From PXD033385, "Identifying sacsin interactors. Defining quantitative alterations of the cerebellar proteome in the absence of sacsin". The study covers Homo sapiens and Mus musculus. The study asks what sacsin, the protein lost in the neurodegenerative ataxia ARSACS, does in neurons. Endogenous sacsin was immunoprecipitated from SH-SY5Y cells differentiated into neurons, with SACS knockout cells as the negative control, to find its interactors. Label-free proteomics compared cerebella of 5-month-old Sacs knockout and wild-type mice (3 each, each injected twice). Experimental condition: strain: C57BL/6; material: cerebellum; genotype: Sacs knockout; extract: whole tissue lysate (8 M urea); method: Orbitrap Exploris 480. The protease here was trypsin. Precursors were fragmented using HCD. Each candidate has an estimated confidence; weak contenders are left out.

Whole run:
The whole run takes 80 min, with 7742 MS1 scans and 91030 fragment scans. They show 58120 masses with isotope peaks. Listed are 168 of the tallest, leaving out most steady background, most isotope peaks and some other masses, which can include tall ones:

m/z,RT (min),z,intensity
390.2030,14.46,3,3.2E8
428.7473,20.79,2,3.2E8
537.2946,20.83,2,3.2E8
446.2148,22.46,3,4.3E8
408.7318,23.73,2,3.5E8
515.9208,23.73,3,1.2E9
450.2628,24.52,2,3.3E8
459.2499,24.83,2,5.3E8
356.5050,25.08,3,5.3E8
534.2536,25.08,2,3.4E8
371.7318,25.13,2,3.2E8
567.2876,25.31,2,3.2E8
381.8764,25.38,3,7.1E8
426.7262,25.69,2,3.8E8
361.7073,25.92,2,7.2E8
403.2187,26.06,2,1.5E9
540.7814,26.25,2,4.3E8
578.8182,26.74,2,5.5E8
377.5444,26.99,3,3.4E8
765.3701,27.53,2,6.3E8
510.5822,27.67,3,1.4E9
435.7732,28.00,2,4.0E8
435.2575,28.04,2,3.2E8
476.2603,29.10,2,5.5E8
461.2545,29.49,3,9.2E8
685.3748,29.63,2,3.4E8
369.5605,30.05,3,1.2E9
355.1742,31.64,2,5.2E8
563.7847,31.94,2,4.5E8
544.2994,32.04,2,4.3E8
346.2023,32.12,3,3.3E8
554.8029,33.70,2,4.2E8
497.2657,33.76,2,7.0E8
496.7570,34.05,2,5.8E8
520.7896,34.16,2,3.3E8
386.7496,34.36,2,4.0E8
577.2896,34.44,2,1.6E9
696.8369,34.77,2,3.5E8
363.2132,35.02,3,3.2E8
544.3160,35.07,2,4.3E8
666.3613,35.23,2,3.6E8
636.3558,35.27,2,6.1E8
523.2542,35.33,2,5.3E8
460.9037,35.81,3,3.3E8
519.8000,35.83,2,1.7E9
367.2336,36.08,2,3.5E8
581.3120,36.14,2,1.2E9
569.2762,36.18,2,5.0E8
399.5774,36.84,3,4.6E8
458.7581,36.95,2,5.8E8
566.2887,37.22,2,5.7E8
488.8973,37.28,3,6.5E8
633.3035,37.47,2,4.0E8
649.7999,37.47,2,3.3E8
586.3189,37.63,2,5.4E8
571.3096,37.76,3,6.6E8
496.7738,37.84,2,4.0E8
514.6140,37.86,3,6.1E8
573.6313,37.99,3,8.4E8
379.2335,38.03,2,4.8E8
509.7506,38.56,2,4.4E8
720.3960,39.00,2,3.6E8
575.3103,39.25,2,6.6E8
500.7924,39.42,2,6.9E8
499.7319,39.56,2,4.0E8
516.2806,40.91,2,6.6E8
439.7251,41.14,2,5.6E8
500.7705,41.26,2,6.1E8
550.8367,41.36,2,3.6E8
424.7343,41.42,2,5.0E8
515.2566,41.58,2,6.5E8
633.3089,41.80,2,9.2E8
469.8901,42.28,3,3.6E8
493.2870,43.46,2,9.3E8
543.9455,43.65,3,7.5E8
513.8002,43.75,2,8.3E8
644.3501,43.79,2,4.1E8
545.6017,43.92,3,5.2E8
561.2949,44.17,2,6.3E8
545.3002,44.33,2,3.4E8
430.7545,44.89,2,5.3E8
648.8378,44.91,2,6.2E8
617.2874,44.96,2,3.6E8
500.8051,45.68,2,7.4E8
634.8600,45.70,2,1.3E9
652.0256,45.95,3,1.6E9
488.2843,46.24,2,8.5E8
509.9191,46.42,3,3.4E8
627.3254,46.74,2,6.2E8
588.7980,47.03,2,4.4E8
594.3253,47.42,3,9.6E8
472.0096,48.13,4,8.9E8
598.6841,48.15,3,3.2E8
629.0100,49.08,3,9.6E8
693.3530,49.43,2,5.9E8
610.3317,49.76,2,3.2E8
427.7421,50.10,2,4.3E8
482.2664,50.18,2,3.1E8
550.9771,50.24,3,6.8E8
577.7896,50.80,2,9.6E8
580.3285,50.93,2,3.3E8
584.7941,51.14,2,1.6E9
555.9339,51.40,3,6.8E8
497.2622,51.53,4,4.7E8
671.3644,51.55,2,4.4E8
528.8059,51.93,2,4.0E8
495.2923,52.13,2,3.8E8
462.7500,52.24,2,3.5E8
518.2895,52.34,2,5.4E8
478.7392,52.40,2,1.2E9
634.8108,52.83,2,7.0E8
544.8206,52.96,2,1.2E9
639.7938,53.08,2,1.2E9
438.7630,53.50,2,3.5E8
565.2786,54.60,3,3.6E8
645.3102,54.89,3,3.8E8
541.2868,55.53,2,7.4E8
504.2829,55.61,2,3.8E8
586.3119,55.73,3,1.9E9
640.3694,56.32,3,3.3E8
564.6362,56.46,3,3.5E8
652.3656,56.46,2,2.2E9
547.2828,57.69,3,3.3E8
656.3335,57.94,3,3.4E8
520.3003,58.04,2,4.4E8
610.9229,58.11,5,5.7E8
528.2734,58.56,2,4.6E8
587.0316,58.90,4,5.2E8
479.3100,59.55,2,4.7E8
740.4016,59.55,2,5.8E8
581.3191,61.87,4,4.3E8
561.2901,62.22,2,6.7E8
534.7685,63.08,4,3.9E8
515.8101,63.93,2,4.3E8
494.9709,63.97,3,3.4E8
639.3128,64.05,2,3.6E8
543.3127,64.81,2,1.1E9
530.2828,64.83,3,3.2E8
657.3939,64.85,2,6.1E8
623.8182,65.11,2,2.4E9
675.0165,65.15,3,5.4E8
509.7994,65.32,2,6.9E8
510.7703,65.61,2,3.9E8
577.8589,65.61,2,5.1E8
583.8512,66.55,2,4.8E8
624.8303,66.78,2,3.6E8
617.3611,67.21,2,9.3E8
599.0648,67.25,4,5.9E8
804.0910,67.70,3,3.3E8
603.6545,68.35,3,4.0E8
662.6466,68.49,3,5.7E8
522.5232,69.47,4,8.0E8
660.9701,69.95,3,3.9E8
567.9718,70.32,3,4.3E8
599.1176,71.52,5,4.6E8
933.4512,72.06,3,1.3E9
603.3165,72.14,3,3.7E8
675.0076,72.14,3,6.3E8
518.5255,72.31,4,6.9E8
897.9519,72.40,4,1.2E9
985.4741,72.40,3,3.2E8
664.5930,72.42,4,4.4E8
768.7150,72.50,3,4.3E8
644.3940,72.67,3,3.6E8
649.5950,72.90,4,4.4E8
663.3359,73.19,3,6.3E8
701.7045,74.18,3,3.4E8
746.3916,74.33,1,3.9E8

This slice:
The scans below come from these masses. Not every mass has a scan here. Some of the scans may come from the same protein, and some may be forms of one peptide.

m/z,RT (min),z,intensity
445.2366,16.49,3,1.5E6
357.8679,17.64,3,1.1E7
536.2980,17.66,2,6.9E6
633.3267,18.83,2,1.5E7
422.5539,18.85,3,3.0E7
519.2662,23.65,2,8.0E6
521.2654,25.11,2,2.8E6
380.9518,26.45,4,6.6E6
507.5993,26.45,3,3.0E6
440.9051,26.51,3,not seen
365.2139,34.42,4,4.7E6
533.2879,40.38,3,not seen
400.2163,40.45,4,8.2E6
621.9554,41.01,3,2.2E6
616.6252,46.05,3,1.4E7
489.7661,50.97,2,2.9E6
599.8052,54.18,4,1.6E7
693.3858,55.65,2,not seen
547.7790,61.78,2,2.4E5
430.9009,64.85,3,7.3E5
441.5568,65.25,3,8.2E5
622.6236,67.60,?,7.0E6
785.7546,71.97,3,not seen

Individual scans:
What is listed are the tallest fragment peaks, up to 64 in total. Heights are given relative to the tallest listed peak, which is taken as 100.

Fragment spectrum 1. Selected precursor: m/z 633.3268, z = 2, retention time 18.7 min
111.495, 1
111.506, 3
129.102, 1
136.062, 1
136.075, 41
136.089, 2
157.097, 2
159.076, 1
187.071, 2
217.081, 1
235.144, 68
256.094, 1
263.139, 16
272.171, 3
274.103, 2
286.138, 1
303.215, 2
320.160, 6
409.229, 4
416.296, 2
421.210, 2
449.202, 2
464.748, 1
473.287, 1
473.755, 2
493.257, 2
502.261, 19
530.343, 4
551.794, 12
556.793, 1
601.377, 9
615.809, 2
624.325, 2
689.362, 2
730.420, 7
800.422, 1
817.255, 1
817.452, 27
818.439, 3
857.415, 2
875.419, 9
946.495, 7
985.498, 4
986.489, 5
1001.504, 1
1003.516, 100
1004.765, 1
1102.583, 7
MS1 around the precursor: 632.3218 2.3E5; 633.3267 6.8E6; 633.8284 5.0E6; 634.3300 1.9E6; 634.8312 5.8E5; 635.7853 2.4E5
Fragment ions:
129.10,y1-H2O+
136.08,imm(Y)
157.10,int. VG
159.08,int. GE-CO
187.07,int. GE
217.08,int. ES
235.14,a2+
256.09,int. GES-H2O
263.14,b2+
274.10,int. GES
286.14,int. VGE
303.22,y2+
320.16,b3+
409.23,y7++
416.30,y3+
421.21,a4+
449.20,b4+
464.75,y8-H2O++
473.76,y8++
493.26,y9-H2O++
502.26,y9++
530.34,y4+
551.79,y10++
601.38,y5+
624.33,p-H2O++
730.42,y6+
800.42,y7-NH3+
817.45,y7+
946.50,y8+
985.50,y9-H2O+
986.49,y9-NH3+
1003.52,y9+
1102.58,y10+
Peptide candidates:
- YVGESEANIRK (very high)
From: Vesicle-fusing ATPase (Nsf, P46460)

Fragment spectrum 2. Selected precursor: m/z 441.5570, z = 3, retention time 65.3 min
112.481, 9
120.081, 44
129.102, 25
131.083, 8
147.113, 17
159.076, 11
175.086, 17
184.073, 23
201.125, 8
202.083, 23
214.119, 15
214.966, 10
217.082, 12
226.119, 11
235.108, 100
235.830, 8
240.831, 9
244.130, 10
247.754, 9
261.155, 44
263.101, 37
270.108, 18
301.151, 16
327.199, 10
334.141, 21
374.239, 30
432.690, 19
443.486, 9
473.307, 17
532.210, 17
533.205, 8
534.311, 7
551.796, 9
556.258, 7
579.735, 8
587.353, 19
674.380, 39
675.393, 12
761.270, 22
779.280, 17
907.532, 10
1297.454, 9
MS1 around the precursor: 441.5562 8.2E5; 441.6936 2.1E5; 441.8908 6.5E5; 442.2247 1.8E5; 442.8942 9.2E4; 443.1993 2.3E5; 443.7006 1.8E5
Fragment ions:
120.08,imm(F)
129.10,y1-H2O+
131.08,y2++
147.11,y1+
159.08,int. AS
184.07,int. SN-H2O
202.08,int. SN
214.12,int. NV
217.08,int. SE
235.11,a2+
244.13,y2-NH3+
261.16,y2+
263.10,b2+
301.15,int. VSN
334.14,b3+
374.24,y3+
473.31,y4+
532.21,b5-H2O+
587.35,y5+
674.38,y6+
Peptide candidates:
- DFASEVSNVLNK (very high)
From: Signal transducing adapter molecule 1 (Stam, P70297)

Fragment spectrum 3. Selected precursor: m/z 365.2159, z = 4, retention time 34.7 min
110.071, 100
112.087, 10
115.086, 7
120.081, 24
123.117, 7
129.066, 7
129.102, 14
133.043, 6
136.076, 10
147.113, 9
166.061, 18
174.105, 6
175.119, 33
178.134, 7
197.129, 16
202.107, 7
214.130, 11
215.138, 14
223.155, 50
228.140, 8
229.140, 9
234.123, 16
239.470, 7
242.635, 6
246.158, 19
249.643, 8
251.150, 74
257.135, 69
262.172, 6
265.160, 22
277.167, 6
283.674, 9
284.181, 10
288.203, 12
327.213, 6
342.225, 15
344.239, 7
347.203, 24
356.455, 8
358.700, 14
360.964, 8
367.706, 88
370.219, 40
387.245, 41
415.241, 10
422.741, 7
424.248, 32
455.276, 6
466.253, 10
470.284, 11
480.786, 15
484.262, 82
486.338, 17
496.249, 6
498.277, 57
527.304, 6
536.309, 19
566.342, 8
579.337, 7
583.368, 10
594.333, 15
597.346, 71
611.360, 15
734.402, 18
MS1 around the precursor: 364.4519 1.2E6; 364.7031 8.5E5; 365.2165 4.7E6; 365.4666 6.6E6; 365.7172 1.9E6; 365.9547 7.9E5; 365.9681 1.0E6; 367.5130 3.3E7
Fragment ions:
110.07,imm(H)
112.09,imm(R-NH3)
174.11,y3++
175.12,y1+
223.16,int. LH-CO
229.14,a2+
234.12,y4-NH3++
242.64,y4++
246.16,y2+
249.64,b4++
251.15,int. LH
257.14,b2+
342.23,a3+
347.20,y3+
358.70,y6-H2O++
360.96,p-NH3++++
367.71,y6++
370.22,b3+
415.24,y7-H2O++
422.74,b7-NH3++
424.25,y7++
466.25,y4-H2O+
470.28,a4+
480.79,y8++
484.26,y4+
498.28,b4+
536.31,y9-NH3++
579.34,y5-H2O+
583.37,a5+
594.33,b5-NH3+
597.35,y5+
611.36,b5+
734.40,y6+
Peptide candidates:
- [+43.0058]-GRLQILHIHTAR (moderate)
From: Vesicle-fusing ATPase (Nsf, P46460), if the peptide is right

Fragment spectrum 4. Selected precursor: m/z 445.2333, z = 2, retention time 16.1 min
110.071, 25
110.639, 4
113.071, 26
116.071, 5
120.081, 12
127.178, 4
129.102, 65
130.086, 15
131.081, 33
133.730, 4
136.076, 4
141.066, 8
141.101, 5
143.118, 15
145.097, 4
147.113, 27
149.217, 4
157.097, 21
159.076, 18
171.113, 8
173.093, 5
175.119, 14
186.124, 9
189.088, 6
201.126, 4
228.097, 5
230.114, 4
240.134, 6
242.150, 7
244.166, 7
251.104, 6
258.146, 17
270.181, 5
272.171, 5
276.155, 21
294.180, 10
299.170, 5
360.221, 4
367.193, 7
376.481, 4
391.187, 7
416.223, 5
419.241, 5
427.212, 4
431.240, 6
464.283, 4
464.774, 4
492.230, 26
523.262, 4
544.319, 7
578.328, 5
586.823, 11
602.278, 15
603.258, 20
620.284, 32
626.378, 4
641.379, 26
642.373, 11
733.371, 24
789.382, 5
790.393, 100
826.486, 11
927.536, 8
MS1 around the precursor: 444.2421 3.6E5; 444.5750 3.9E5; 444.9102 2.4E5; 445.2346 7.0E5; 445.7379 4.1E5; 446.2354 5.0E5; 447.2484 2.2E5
Fragment ions:
129.10,a2+
130.09,y1-NH3+
143.12,int. GI-CO
147.11,y1+
157.10,b2+
171.11,int. GI
230.11,int. QT
242.15,int. IQ
258.15,y2-H2O+
270.18,b3+
276.16,y2+
299.17,int. GIQ
367.19,y6++
391.19,y3+
492.23,y4+
602.28,y5-H2O+
603.26,y5-NH3+
620.28,y5+
733.37,y6+
790.39,y7+
Peptide candidates:
- VGIQTDEK (very high)
From: Glutathione reductase, mitochondrial (Gsr, P47791)

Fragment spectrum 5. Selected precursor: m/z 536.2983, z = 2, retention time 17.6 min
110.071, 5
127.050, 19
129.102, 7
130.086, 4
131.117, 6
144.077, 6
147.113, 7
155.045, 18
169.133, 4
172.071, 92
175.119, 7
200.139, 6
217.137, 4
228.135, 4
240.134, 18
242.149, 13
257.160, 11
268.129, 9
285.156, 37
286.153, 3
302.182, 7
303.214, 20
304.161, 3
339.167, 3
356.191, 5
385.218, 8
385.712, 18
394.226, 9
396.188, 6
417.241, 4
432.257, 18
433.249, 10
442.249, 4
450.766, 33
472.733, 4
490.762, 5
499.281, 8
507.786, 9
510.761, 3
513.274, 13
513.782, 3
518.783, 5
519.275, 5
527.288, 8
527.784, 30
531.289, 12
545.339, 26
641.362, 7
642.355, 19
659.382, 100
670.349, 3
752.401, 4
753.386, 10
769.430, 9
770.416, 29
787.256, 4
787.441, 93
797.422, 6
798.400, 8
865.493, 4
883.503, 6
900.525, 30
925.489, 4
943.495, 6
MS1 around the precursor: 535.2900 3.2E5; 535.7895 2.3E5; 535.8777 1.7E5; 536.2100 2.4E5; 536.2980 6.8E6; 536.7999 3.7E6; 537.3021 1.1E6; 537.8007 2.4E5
Fragment ions:
129.10,y1-H2O+
130.09,y1-NH3+
144.08,a2+
147.11,y1+
155.05,b2-NH3+
172.07,b2+
200.14,int. NL-CO
228.14,int. NL
242.15,int. LQ
257.16,a3+
268.13,b3-NH3+
285.16,b3+
286.15,int. ER
303.21,y2+
356.19,int. NLQ
385.22,y6-H2O++
385.71,y6-NH3++
394.23,y6++
396.19,b4-NH3+
432.26,y3+
442.25,y7-NH3++
450.77,y7++
499.28,y8-NH3++
507.79,y8++
513.27,int. NLER
527.29,p-H2O++
527.78,p-NH3++
545.34,y4+
642.36,y5-NH3+
659.38,y5+
769.43,y6-H2O+
770.42,y6-NH3+
787.44,y6+
883.50,y7-NH3+
900.53,y7+
925.49,b8+
Peptide candidates:
- GNLQNLERK (very high)
From: V-type proton ATPase subunit C 1 (Atp6v1c1, Q9Z1G3)

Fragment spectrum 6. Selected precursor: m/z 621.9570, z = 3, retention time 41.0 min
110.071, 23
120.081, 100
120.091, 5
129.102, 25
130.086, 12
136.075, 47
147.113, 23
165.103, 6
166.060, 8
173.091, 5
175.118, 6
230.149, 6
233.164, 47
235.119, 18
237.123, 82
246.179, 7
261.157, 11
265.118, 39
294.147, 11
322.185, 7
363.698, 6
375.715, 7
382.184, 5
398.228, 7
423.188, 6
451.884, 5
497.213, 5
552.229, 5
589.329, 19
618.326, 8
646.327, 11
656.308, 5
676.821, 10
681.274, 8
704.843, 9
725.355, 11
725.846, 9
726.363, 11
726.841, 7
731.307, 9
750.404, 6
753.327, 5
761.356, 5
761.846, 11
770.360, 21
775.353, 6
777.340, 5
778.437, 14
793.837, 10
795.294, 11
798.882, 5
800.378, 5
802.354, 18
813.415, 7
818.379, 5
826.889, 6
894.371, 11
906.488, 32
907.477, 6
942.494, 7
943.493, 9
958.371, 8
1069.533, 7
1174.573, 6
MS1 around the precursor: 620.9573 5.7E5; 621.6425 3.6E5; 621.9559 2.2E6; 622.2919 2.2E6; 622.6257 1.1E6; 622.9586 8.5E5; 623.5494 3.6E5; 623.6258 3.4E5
Fragment ions:
120.08,imm(F)
129.10,y1-H2O+
130.09,y1-NH3+
136.08,imm(Y)
147.11,y1+
230.15,y2-CH4SO+
233.16,a2+
261.16,b2+
294.15,y2+
423.19,y3+
552.23,y4+
681.27,y5+
777.34,b12-NH3++
793.84,y12-NH3++
802.35,y12++
906.49,b7+
958.37,y7+
1069.53,b8+
Peptide candidates:
- FIVRDFQYNEEEM[+15.9949]K (very high)
From: V-type proton ATPase subunit C 1 (Atp6v1c1, Q9Z1G3)

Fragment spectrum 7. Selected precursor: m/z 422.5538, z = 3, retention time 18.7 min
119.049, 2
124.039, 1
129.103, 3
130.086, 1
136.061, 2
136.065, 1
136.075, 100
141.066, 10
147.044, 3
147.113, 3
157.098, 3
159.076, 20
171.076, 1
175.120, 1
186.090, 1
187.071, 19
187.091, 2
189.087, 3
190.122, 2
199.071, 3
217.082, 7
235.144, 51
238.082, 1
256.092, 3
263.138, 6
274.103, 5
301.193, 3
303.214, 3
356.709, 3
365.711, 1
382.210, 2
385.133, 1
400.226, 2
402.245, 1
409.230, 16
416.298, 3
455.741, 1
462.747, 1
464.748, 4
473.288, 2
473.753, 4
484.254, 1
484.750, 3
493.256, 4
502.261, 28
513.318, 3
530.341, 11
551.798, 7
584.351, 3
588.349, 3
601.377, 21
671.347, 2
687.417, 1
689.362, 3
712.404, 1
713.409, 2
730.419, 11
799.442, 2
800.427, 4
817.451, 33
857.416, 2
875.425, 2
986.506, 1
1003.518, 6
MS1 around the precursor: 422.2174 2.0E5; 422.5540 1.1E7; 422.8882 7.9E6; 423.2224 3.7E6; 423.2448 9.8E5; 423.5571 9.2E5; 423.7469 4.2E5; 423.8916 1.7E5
Same neutral mass as scan 1, at another charge and at about the same time. Shared peaks include scan 1's y5+, y6+, y7+, y7++, y8++, y9+, y9++ and y10++.
Fragment ions:
129.10,y1-H2O+
130.09,y1-NH3+
136.08,imm(Y)
147.11,y1+
157.10,int. VG
159.08,int. GE-CO
187.07,int. GE
189.09,int. ES-CO
199.07,int. ES-H2O
217.08,int. ES
235.14,a2+
256.09,int. GES-H2O
263.14,b2+
274.10,int. GES
301.19,y5++
303.21,y2+
356.71,y6-H2O++
365.71,y6++
400.23,y7-H2O++
409.23,y7++
416.30,y3+
464.75,y8-H2O++
473.75,y8++
493.26,y9-H2O++
502.26,y9++
513.32,y4-NH3+
530.34,y4+
551.80,y10++
584.35,y5-NH3+
601.38,y5+
712.40,y6-H2O+
730.42,y6+
799.44,y7-H2O+
800.43,y7-NH3+
817.45,y7+
1003.52,y9+
Peptide candidates:
- YVGESEANIRK (very high)
From: Vesicle-fusing ATPase (Nsf, P46460)

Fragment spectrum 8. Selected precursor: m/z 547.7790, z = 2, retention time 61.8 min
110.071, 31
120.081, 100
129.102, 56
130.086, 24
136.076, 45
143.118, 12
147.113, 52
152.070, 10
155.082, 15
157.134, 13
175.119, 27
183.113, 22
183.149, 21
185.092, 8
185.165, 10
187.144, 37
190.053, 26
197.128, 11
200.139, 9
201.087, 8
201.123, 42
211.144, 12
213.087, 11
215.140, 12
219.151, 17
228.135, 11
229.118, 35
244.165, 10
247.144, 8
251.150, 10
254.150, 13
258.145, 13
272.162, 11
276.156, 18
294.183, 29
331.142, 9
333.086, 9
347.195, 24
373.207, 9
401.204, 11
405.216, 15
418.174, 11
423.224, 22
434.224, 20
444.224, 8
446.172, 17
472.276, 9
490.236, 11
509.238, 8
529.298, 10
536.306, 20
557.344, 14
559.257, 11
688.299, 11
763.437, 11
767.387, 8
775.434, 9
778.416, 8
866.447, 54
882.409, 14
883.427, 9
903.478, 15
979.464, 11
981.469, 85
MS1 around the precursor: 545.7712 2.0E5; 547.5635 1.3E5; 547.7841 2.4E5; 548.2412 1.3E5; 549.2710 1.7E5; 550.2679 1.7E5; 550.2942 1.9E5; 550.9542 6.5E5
Fragment ions:
120.08,imm(F)
129.10,y1-H2O+
130.09,y1-NH3+
147.11,y1+
200.14,int. NL-CO
201.12,a2+
228.14,int. NL
229.12,b2+
294.18,y2+
331.14,int. CNL
333.09,int. DCN
405.22,y3-H2O+
418.17,a4+
423.22,y3+
446.17,b4+
536.31,y4+
559.26,b5+
763.44,y6+
866.45,y7+
981.47,y8+
Peptide candidates:
- IDCNLLEFK (very high)
From: V-type proton ATPase subunit C 1 (Atp6v1c1, Q9Z1G3)

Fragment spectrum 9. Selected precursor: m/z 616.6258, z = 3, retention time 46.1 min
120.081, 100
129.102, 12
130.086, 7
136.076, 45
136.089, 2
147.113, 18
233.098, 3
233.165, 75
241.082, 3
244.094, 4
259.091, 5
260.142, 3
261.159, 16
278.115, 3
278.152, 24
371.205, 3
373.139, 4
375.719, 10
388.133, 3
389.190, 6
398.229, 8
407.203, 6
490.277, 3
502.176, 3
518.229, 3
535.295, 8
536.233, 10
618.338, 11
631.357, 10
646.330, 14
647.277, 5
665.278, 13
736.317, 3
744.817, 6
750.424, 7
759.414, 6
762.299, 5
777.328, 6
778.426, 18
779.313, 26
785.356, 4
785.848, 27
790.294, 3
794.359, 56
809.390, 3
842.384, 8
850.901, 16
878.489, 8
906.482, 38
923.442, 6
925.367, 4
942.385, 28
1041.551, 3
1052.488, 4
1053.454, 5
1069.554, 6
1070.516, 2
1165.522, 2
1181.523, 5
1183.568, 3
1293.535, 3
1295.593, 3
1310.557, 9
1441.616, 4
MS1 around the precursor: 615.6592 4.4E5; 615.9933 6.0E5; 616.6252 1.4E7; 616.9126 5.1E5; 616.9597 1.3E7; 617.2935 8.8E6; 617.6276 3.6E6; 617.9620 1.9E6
Compared with scan 6, this peptide measures about 15.99 Da lighter. Recurring here: scan 6's b2+, b7+, b8+ and y1+. Moved by the same mass: that scan's y2+ to 278.15, y3+ to 407.20, y4+ to 536.23, y5+ to 665.28, y7+ to 942.39.
Fragment ions:
120.08,imm(F)
129.10,y1-H2O+
130.09,y1-NH3+
136.08,imm(Y)
147.11,y1+
233.17,a2+
241.08,int. EE-H2O
244.09,int. NE
259.09,int. EE
260.14,y2-H2O+
261.16,b2+
278.12,int. YN
278.15,y2+
371.21,int. VRD
388.13,int. EEE
389.19,y3-H2O+
407.20,y3+
502.18,int. NEEE
518.23,y4-H2O+
536.23,y4+
631.36,b5+
647.28,y5-H2O+
665.28,y5+
736.32,y11-NH3++
744.82,y11++
750.42,a6+
762.30,y6-NH3+
778.43,b6+
779.31,y6+
785.36,y12-H2O++
785.85,b12++
794.36,y12++
842.38,b13-H2O++
850.90,y13++
878.49,a7+
906.48,b7+
925.37,y7-NH3+
942.39,y7+
1041.55,a8+
1069.55,b8+
1183.57,b9+
1295.59,b10-NH3+
Peptide candidates:
- FIVRDFQYNEEEMK (very high)
From: V-type proton ATPase subunit C 1 (Atp6v1c1, Q9Z1G3)

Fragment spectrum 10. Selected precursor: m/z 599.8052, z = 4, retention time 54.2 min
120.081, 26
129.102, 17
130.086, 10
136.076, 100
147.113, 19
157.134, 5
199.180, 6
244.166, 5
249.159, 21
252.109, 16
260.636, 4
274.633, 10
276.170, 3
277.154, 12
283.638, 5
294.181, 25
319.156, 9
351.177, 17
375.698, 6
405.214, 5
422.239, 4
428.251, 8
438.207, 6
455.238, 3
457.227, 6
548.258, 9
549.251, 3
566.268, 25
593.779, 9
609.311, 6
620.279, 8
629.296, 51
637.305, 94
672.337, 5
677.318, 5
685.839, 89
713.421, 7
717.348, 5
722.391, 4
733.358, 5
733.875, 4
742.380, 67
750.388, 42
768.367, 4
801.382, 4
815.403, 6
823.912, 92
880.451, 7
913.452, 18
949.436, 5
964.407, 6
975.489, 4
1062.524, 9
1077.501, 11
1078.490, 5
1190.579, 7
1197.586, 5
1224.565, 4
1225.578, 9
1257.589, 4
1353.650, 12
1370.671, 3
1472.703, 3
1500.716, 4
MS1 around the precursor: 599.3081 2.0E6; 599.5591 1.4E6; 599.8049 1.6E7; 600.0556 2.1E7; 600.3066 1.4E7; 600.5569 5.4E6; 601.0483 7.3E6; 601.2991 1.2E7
Fragment ions:
120.08,imm(F)
129.10,y1-H2O+
130.09,y1-NH3+
136.08,imm(Y)
147.11,y1+
252.11,b2+
274.63,b5-H2O++
276.17,y2-H2O+
277.15,y2-NH3+
283.64,b5++
294.18,y2+
319.16,b6++
351.18,b3+
375.70,b7++
405.21,y3-NH3+
422.24,y3+
438.21,b4+
457.23,b8++
548.26,b5-H2O+
566.27,b5+
593.78,y9++
609.31,a6+
620.28,b6-NH3+
629.30,y10++
637.31,b6+
672.34,y5+
677.32,y11-NH3++
685.84,y11++
722.39,a7+
733.36,b7-NH3+
742.38,y12++
750.39,b7+
801.38,y6+
815.40,y13-NH3++
823.91,y13++
880.45,y14++
913.45,b8+
1257.59,y10+
1353.65,y11-NH3+
1370.67,y11+
Peptide candidates:
- NHVSQAIYLLANRDESYQFK (very high)
From: Protein rogdi homolog (Rogdi, Q3TDK6)

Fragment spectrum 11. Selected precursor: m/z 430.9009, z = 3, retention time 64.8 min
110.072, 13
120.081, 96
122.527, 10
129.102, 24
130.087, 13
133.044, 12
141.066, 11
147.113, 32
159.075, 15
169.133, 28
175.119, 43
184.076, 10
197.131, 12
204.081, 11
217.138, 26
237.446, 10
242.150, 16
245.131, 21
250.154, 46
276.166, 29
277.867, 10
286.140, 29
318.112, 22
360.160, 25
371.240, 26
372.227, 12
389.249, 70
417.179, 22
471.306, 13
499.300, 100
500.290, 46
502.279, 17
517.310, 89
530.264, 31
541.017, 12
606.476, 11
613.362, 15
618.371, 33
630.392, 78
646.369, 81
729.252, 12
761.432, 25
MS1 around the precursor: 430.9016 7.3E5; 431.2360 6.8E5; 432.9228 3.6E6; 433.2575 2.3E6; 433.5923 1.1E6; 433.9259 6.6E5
Fragment ions:
175.12,y1+
217.14,a2+
242.15,int. LQ
245.13,b2+
250.15,y4-H2O++
276.17,y2+
286.14,int. DAV
318.11,int. MDA
360.16,b3+
371.24,y3-H2O+
372.23,y3-NH3+
389.25,y3+
417.18,int. MDAV
499.30,y4-H2O+
517.31,y4+
530.26,b5+
613.36,y5-NH3+
630.39,y5+
761.43,y6+
Peptide candidates:
- LMDAVMLQLTR (very high)
From: Protein rogdi homolog (Rogdi, Q3TDK6)

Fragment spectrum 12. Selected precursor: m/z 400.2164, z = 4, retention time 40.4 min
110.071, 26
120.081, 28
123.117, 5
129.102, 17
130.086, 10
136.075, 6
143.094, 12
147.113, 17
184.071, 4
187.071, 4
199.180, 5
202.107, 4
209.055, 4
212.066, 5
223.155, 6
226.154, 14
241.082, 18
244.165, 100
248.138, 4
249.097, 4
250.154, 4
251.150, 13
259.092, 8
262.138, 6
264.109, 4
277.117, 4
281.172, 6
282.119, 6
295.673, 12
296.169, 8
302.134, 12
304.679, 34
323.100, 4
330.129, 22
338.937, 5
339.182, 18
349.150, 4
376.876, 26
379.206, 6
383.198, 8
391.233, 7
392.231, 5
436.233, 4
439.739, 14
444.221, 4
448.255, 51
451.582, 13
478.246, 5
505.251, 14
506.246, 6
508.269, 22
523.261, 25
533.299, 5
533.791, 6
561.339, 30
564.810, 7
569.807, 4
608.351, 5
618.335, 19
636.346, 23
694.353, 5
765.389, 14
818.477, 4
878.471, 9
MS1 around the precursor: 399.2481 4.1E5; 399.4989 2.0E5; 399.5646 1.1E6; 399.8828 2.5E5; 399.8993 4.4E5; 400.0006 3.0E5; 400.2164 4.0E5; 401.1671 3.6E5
Fragment ions:
110.07,imm(H)
120.08,imm(F)
129.10,y1-H2O+
130.09,y1-NH3+
147.11,y1+
212.07,b2-NH3+
262.14,y2+
339.18,y8+++
376.88,y9+++
383.20,y6++
439.74,y7++
508.27,y8++
564.81,y9++
694.35,y5+
765.39,y6+
878.47,y7+
Peptide candidates:
- NNQLLHLAFREDK (very high)
From: Protein rogdi homolog (Rogdi, Q3TDK6)
Likely co-fragmented peptide: LQHGSILGFPK (3+, m/z 399.56): y2+ 244.17, b3+ 379.21, y3+ 391.23, b4+ 436.23, y4+ 448.26, b5+ 523.26, y5+ 561.34, b6+ 636.35, y8+ 818.48

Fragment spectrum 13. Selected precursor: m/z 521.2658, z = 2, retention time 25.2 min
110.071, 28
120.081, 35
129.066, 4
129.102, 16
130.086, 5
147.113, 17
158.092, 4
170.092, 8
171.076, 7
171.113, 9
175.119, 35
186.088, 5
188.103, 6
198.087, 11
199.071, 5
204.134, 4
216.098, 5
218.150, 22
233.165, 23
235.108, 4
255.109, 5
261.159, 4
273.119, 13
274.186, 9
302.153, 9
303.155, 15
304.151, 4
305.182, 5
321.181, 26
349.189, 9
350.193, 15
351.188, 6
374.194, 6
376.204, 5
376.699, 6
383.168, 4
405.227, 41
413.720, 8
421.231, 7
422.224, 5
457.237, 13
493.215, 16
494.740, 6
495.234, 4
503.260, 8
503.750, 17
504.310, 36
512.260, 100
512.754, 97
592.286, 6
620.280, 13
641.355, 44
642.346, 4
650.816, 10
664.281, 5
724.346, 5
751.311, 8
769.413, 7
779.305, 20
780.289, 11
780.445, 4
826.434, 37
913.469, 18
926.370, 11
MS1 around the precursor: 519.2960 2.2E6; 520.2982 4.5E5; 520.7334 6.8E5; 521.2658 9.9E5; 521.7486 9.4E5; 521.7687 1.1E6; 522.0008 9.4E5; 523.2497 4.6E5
Fragment ions:
110.07,imm(H)
158.09,y1-NH3+
175.12,y1+
186.09,int. GQ
188.10,a2+
198.09,b2-H2O+
199.07,b2-NH3+
216.10,b2+
255.11,b3-H2O+
273.12,b3+
274.19,y2+
321.18,y5++
376.70,y6-NH3++
383.17,b4-H2O+
405.23,y3+
413.72,y7++
457.24,y8++
512.26,p-H2O++
512.75,p-NH3++
620.28,b6-NH3+
641.36,y5+
751.31,b7-NH3+
769.41,y6+
826.43,y7+
913.47,y8+
Peptide candidates:
- QSGQHVMVR (very high)
From: Vesicle-fusing ATPase (Nsf, P46460)

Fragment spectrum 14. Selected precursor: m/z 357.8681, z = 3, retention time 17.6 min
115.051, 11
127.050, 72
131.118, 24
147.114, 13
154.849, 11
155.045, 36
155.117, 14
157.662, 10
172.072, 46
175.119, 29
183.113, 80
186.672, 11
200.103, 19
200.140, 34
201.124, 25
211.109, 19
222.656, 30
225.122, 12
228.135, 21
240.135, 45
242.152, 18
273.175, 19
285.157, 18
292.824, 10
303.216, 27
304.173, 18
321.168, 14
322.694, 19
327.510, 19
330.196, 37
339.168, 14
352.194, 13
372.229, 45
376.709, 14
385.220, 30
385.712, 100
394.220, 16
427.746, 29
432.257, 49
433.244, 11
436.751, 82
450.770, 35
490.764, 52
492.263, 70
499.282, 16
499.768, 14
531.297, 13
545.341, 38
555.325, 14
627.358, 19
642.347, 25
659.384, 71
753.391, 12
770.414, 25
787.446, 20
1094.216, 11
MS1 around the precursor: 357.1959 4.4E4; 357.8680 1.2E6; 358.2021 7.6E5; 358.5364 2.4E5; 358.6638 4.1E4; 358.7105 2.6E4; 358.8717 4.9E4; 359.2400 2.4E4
The same neutral mass as scan 5, at another charge and at about the same time. The peaks in common include that scan's y1+, y2+, y3+, y4+, y5+, y6+, y6++ and y7++.
Fragment ions:
147.11,y1+
155.05,b2-NH3+
172.07,b2+
273.18,y4++
285.16,b3+
303.22,y2+
330.20,y5++
352.19,p-NH3+++
385.22,y6-H2O++
385.71,y6-NH3++
394.22,y6++
432.26,y3+
450.77,y7++
499.28,y8-NH3++
545.34,y4+
659.38,y5+
770.41,y6-NH3+
787.45,y6+
Peptide candidates:
- GNLQNLERK (very high)
From: V-type proton ATPase subunit C 1 (Atp6v1c1, Q9Z1G3)

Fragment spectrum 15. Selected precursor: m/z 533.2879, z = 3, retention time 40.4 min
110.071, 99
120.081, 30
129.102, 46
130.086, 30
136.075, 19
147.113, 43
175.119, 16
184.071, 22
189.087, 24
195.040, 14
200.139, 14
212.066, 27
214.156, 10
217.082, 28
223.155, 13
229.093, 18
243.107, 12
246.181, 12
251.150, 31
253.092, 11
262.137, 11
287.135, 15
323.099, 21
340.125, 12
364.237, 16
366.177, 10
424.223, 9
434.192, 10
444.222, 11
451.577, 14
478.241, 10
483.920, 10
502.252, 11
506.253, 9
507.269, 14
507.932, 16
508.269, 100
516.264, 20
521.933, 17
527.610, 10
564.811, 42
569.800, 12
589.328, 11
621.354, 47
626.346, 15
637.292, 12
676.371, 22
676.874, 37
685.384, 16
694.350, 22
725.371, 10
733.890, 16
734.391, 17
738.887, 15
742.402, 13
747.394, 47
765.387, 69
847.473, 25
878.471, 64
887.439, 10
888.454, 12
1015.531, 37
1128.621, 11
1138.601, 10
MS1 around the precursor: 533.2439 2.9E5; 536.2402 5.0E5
Same neutral mass as scan 12, in a different charge state and at about the same time. Shared peaks include that scan's y1+, y2+, y5+, y6+, y7+, y8++ and y9++.
Fragment ions:
110.07,imm(H)
120.08,imm(F)
129.10,y1-H2O+
130.09,y1-NH3+
147.11,y1+
212.07,b2-NH3+
223.16,int. LH-CO
229.09,b2+
243.11,int. NQ
251.15,int. LH
262.14,y2+
340.13,b3-NH3+
364.24,int. LLH
508.27,y8++
527.61,p-NH3+++
564.81,y9++
621.35,y10++
676.37,y11-H2O++
676.87,y11-NH3++
685.38,y11++
694.35,y5+
733.89,y12-NH3++
734.39,y12-NH3++ M+1
742.40,y12++
765.39,y6+
878.47,y7+
1015.53,y8+
1128.62,y9+
Peptide candidates:
- NNQLLHLAFREDK (very high)
From: Protein rogdi homolog (Rogdi, Q3TDK6)

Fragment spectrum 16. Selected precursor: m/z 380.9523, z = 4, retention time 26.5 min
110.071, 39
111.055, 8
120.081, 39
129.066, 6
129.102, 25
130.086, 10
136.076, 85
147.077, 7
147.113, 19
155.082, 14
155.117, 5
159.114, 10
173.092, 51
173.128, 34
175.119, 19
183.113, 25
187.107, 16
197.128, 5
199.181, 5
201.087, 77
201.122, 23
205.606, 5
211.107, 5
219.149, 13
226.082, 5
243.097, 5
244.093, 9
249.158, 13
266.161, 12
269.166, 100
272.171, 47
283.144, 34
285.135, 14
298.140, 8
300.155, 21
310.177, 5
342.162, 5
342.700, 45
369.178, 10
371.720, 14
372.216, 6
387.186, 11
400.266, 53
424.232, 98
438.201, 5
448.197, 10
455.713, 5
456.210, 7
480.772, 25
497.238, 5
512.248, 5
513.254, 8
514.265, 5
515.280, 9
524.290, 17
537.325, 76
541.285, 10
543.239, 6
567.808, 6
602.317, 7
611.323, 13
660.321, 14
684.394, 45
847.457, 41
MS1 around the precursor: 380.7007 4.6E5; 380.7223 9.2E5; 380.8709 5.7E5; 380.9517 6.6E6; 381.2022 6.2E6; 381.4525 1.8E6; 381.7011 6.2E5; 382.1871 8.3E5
Fragment ions:
110.07,imm(H)
120.08,imm(F)
136.08,imm(Y)
159.11,int. VS-CO
173.09,a2+
173.13,int. SI-CO
175.12,y1+
183.11,int. SI-H2O
187.11,int. VS
201.09,b2+
201.12,int. SI
266.16,int. HK
269.17,y4++
272.17,y2+
285.14,int. FH
300.16,b3+
342.70,y5++
369.18,b4-H2O+
387.19,b4+
400.27,y3+
424.23,y6++
448.20,int. YFH
456.21,b5-H2O+
480.77,y7++
515.28,y8-H2O++
524.29,y8++
537.33,y4+
543.24,b6-H2O+
567.81,y9++
602.32,y10-H2O++
611.32,y10++
684.39,y5+
847.46,y6+
Peptide candidates:
- AEVSSSIYFHKPR (very high)
From: G-protein coupled receptor 37-like 1 (Gpr37l1, Q99JG2)

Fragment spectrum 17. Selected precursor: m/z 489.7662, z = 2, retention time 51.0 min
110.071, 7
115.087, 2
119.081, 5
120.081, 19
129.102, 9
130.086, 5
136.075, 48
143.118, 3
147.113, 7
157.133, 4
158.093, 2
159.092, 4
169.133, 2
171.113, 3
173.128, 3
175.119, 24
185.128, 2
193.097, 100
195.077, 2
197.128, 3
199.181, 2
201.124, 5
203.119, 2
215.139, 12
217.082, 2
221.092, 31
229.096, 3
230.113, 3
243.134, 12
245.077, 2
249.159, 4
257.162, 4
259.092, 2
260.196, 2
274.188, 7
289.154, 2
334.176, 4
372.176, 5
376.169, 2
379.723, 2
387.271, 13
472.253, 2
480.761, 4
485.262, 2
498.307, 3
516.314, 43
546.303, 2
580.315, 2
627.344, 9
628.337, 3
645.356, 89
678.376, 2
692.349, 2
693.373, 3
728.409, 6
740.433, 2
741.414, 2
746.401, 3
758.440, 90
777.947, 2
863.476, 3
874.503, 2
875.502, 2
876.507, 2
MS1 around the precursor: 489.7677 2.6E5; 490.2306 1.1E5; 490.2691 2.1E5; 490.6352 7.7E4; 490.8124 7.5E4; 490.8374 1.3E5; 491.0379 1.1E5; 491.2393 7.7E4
Fragment ions:
136.08,imm(Y)
158.09,y1-NH3+
175.12,y1+
193.10,a2+
215.14,int. LE-CO
221.09,b2+
243.13,int. LE
257.16,y2-NH3+
259.09,int. EE
274.19,y2+
334.18,b3+
372.18,int. LEE
379.72,y6++
387.27,y3+
480.76,p-H2O++
485.26,int. LEEL
498.31,y4-H2O+
516.31,y4+
627.34,y5-H2O+
645.36,y5+
740.43,y6-H2O+
741.41,y6-NH3+
758.44,y6+
Peptide candidates:
- GYLEELVR (very high)
From: RUN domain-containing protein 3A (Rundc3a, O08576)

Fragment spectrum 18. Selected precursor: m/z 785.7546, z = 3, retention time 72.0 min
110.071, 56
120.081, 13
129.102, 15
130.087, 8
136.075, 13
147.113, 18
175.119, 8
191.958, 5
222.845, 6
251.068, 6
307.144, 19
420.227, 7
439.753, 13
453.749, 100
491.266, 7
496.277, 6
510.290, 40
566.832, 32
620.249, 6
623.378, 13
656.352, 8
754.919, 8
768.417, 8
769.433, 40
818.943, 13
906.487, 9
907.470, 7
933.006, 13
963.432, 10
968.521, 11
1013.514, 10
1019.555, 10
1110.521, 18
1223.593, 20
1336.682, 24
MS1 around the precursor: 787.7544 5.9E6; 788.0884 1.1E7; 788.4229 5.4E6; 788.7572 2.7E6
Fragment ions:
110.07,imm(H)
120.08,imm(F)
129.10,y1-H2O+
130.09,y1-NH3+
147.11,y1+
307.14,y2+
420.23,y3+
453.75,b9++
491.27,y4+
510.29,b10++
566.83,b11++
623.38,b12++
656.35,b7+
769.43,b8+
818.94,b15++
906.49,b9+
933.01,b17++
963.43,y8+
968.52,b18++
1110.52,y9+
1223.59,y10+
1336.68,y11+
Peptide candidates:
- RLGANSGLHIIIFDEIDAIC[+57.0215]K (very high)
From: Vesicle-fusing ATPase (Nsf, P46460)

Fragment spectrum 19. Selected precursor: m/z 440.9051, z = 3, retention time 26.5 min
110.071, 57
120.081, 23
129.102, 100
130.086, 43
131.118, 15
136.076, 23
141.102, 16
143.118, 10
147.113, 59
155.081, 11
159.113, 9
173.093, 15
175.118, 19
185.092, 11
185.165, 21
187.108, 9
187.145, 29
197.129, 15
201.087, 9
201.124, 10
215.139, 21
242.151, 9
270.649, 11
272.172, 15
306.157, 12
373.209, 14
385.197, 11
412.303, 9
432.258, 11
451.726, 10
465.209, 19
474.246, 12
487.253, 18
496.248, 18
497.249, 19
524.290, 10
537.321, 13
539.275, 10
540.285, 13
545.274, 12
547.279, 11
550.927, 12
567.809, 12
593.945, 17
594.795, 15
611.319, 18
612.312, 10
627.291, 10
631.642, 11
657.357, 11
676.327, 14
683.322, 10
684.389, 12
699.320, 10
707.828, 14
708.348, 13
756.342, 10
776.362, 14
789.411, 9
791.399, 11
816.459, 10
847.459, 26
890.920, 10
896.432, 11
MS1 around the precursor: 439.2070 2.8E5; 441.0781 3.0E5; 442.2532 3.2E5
Relative to scan 16, this peptide measures about 200.09 Da lighter. Shared peaks include scan 16's y1+, y2+, y4+, y5+, y6+, y8++, y9++ and y10++.
Fragment ions:
110.07,imm(H)
120.08,imm(F)
136.08,imm(Y)
159.11,a2+
175.12,y1+
187.11,b2+
272.17,y2+
524.29,y8++
537.32,y4+
567.81,y9++
611.32,y10++
684.39,y5+
847.46,y6+
Peptide candidates:
- VSSSIYFHKPR (very high)
From: G-protein coupled receptor 37-like 1 (Gpr37l1, Q99JG2)

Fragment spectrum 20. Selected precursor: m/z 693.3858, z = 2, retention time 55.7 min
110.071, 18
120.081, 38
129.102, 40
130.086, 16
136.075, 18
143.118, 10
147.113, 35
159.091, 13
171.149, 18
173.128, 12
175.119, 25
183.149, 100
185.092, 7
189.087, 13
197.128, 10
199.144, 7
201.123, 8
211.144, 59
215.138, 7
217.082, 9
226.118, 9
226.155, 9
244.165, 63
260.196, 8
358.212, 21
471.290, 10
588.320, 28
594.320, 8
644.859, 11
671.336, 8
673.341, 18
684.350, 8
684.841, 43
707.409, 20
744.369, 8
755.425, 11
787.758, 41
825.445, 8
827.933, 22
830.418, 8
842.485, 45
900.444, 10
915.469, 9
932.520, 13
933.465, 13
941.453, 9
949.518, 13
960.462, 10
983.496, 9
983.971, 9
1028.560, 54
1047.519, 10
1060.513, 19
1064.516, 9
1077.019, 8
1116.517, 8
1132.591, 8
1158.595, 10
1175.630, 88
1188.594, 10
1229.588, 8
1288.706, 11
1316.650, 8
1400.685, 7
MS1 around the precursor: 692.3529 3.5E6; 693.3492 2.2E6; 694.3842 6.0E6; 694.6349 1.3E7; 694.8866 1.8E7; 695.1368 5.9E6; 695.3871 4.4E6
Fragment ions:
120.08,imm(F)
129.10,y1-H2O+
130.09,y1-NH3+
147.11,y1+
159.09,imm(W)
183.15,a2+
211.14,b2+
260.20,y2+
358.21,b3+
471.29,y4+
588.32,y9++
644.86,y10++
825.45,y7-NH3+
842.49,y7+
915.47,b7+
1028.56,y8+
1158.60,y9-NH3+
1175.63,y9+
1288.71,y10+
Peptide candidates:
- PIFWSQRPNLK (very high)
From: Phosphatidylinositol-3-phosphatase SAC1 (Sacm1l, Q9EP69)

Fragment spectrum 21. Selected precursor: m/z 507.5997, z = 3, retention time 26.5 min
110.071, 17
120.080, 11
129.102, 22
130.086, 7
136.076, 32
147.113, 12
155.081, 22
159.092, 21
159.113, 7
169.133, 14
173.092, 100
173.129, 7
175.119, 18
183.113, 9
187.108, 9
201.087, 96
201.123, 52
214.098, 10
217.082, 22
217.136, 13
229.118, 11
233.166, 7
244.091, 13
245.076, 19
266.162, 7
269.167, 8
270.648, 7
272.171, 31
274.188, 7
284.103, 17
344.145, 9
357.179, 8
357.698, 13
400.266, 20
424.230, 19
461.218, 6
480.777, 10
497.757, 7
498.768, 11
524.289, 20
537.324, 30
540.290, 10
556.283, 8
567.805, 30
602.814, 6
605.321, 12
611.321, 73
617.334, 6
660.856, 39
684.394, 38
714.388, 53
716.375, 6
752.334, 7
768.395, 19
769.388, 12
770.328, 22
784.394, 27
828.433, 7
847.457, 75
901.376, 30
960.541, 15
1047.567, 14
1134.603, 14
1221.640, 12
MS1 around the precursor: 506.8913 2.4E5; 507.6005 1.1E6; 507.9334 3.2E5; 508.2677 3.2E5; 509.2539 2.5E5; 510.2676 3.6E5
The same neutral mass as scan 16, at another charge and at about the same time. Shared peaks include scan 16's y4++, y5+, y6+, y6++, y7++, y8++, y9++ and y10++.
Fragment ions:
110.07,imm(H)
120.08,imm(F)
136.08,imm(Y)
159.11,int. VS-CO
173.09,a2+
173.13,int. SI-CO
175.12,y1+
183.11,int. SI-H2O
187.11,int. VS
201.09,b2+
201.12,int. SI
229.12,int. EV
266.16,int. HK
269.17,y4++
272.17,y2+
400.27,y3+
424.23,y6++
480.78,y7++
524.29,y8++
537.32,y4+
567.81,y9++
602.81,y10-NH3++
611.32,y10++
660.86,y11++
684.39,y5+
716.38,y12-H2O++
847.46,y6+
960.54,y7+
1047.57,y8+
1134.60,y9+
1221.64,y10+
Peptide candidates:
- AEVSSSIYFHKPR (very high)
From: G-protein coupled receptor 37-like 1 (Gpr37l1, Q99JG2)

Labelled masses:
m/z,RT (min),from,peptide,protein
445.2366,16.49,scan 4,VGIQTDEK,Gsr
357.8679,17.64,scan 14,GNLQNLERK,Atp6v1c1
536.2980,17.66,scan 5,GNLQNLERK,Atp6v1c1
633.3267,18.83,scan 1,YVGESEANIRK,Nsf
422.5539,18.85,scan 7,YVGESEANIRK,Nsf
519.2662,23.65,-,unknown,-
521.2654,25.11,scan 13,QSGQHVMVR,Nsf
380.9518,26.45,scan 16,AEVSSSIYFHKPR,Gpr37l1
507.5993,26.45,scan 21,AEVSSSIYFHKPR,Gpr37l1
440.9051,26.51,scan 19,VSSSIYFHKPR,Gpr37l1
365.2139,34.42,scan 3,[+43.0058]-GRLQILHIHTAR (uncertain),"Nsf, if the peptide is right"
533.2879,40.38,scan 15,NNQLLHLAFREDK,Rogdi
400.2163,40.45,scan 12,NNQLLHLAFREDK,Rogdi
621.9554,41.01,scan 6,FIVRDFQYNEEEM[+15.9949]K,Atp6v1c1
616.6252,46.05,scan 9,FIVRDFQYNEEEMK,Atp6v1c1
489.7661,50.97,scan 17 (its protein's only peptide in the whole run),GYLEELVR,Rundc3a (rests on one peptide)
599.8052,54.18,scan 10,NHVSQAIYLLANRDESYQFK,Rogdi
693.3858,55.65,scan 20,PIFWSQRPNLK,Sacm1l
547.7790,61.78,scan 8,IDCNLLEFK,Atp6v1c1
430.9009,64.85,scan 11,LMDAVMLQLTR,Rogdi
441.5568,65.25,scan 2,DFASEVSNVLNK,Stam
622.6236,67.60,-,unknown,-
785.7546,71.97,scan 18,RLGANSGLHIIIFDEIDAIC[+57.0215]K,Nsf

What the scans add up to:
- Scans 1, 7, 13 and 18: 3 peptides of Vesicle-fusing ATPase (Nsf, P46460). These scans cover residues 30-38, 294-304 and 315-335 of its 744 residues. Scan 3 may belong here too.
- Scans 5, 6, 8, 9 and 14: 3 peptides of V-type proton ATPase subunit C 1 (Atp6v1c1, Q9Z1G3). These scans cover residues 148-156, 246-259 and 374-382 of its 382 residues.
- Scans 10, 11, 12 and 15: 3 peptides of Protein rogdi homolog (Rogdi, Q3TDK6). These scans cover residues 94-106, 118-137 and 145-155 of its 287 residues.
- Scans 16, 19 and 21: 2 peptides of G-protein coupled receptor 37-like 1 (Gpr37l1, Q99JG2). These scans cover residues 457-469 of its 481 residues.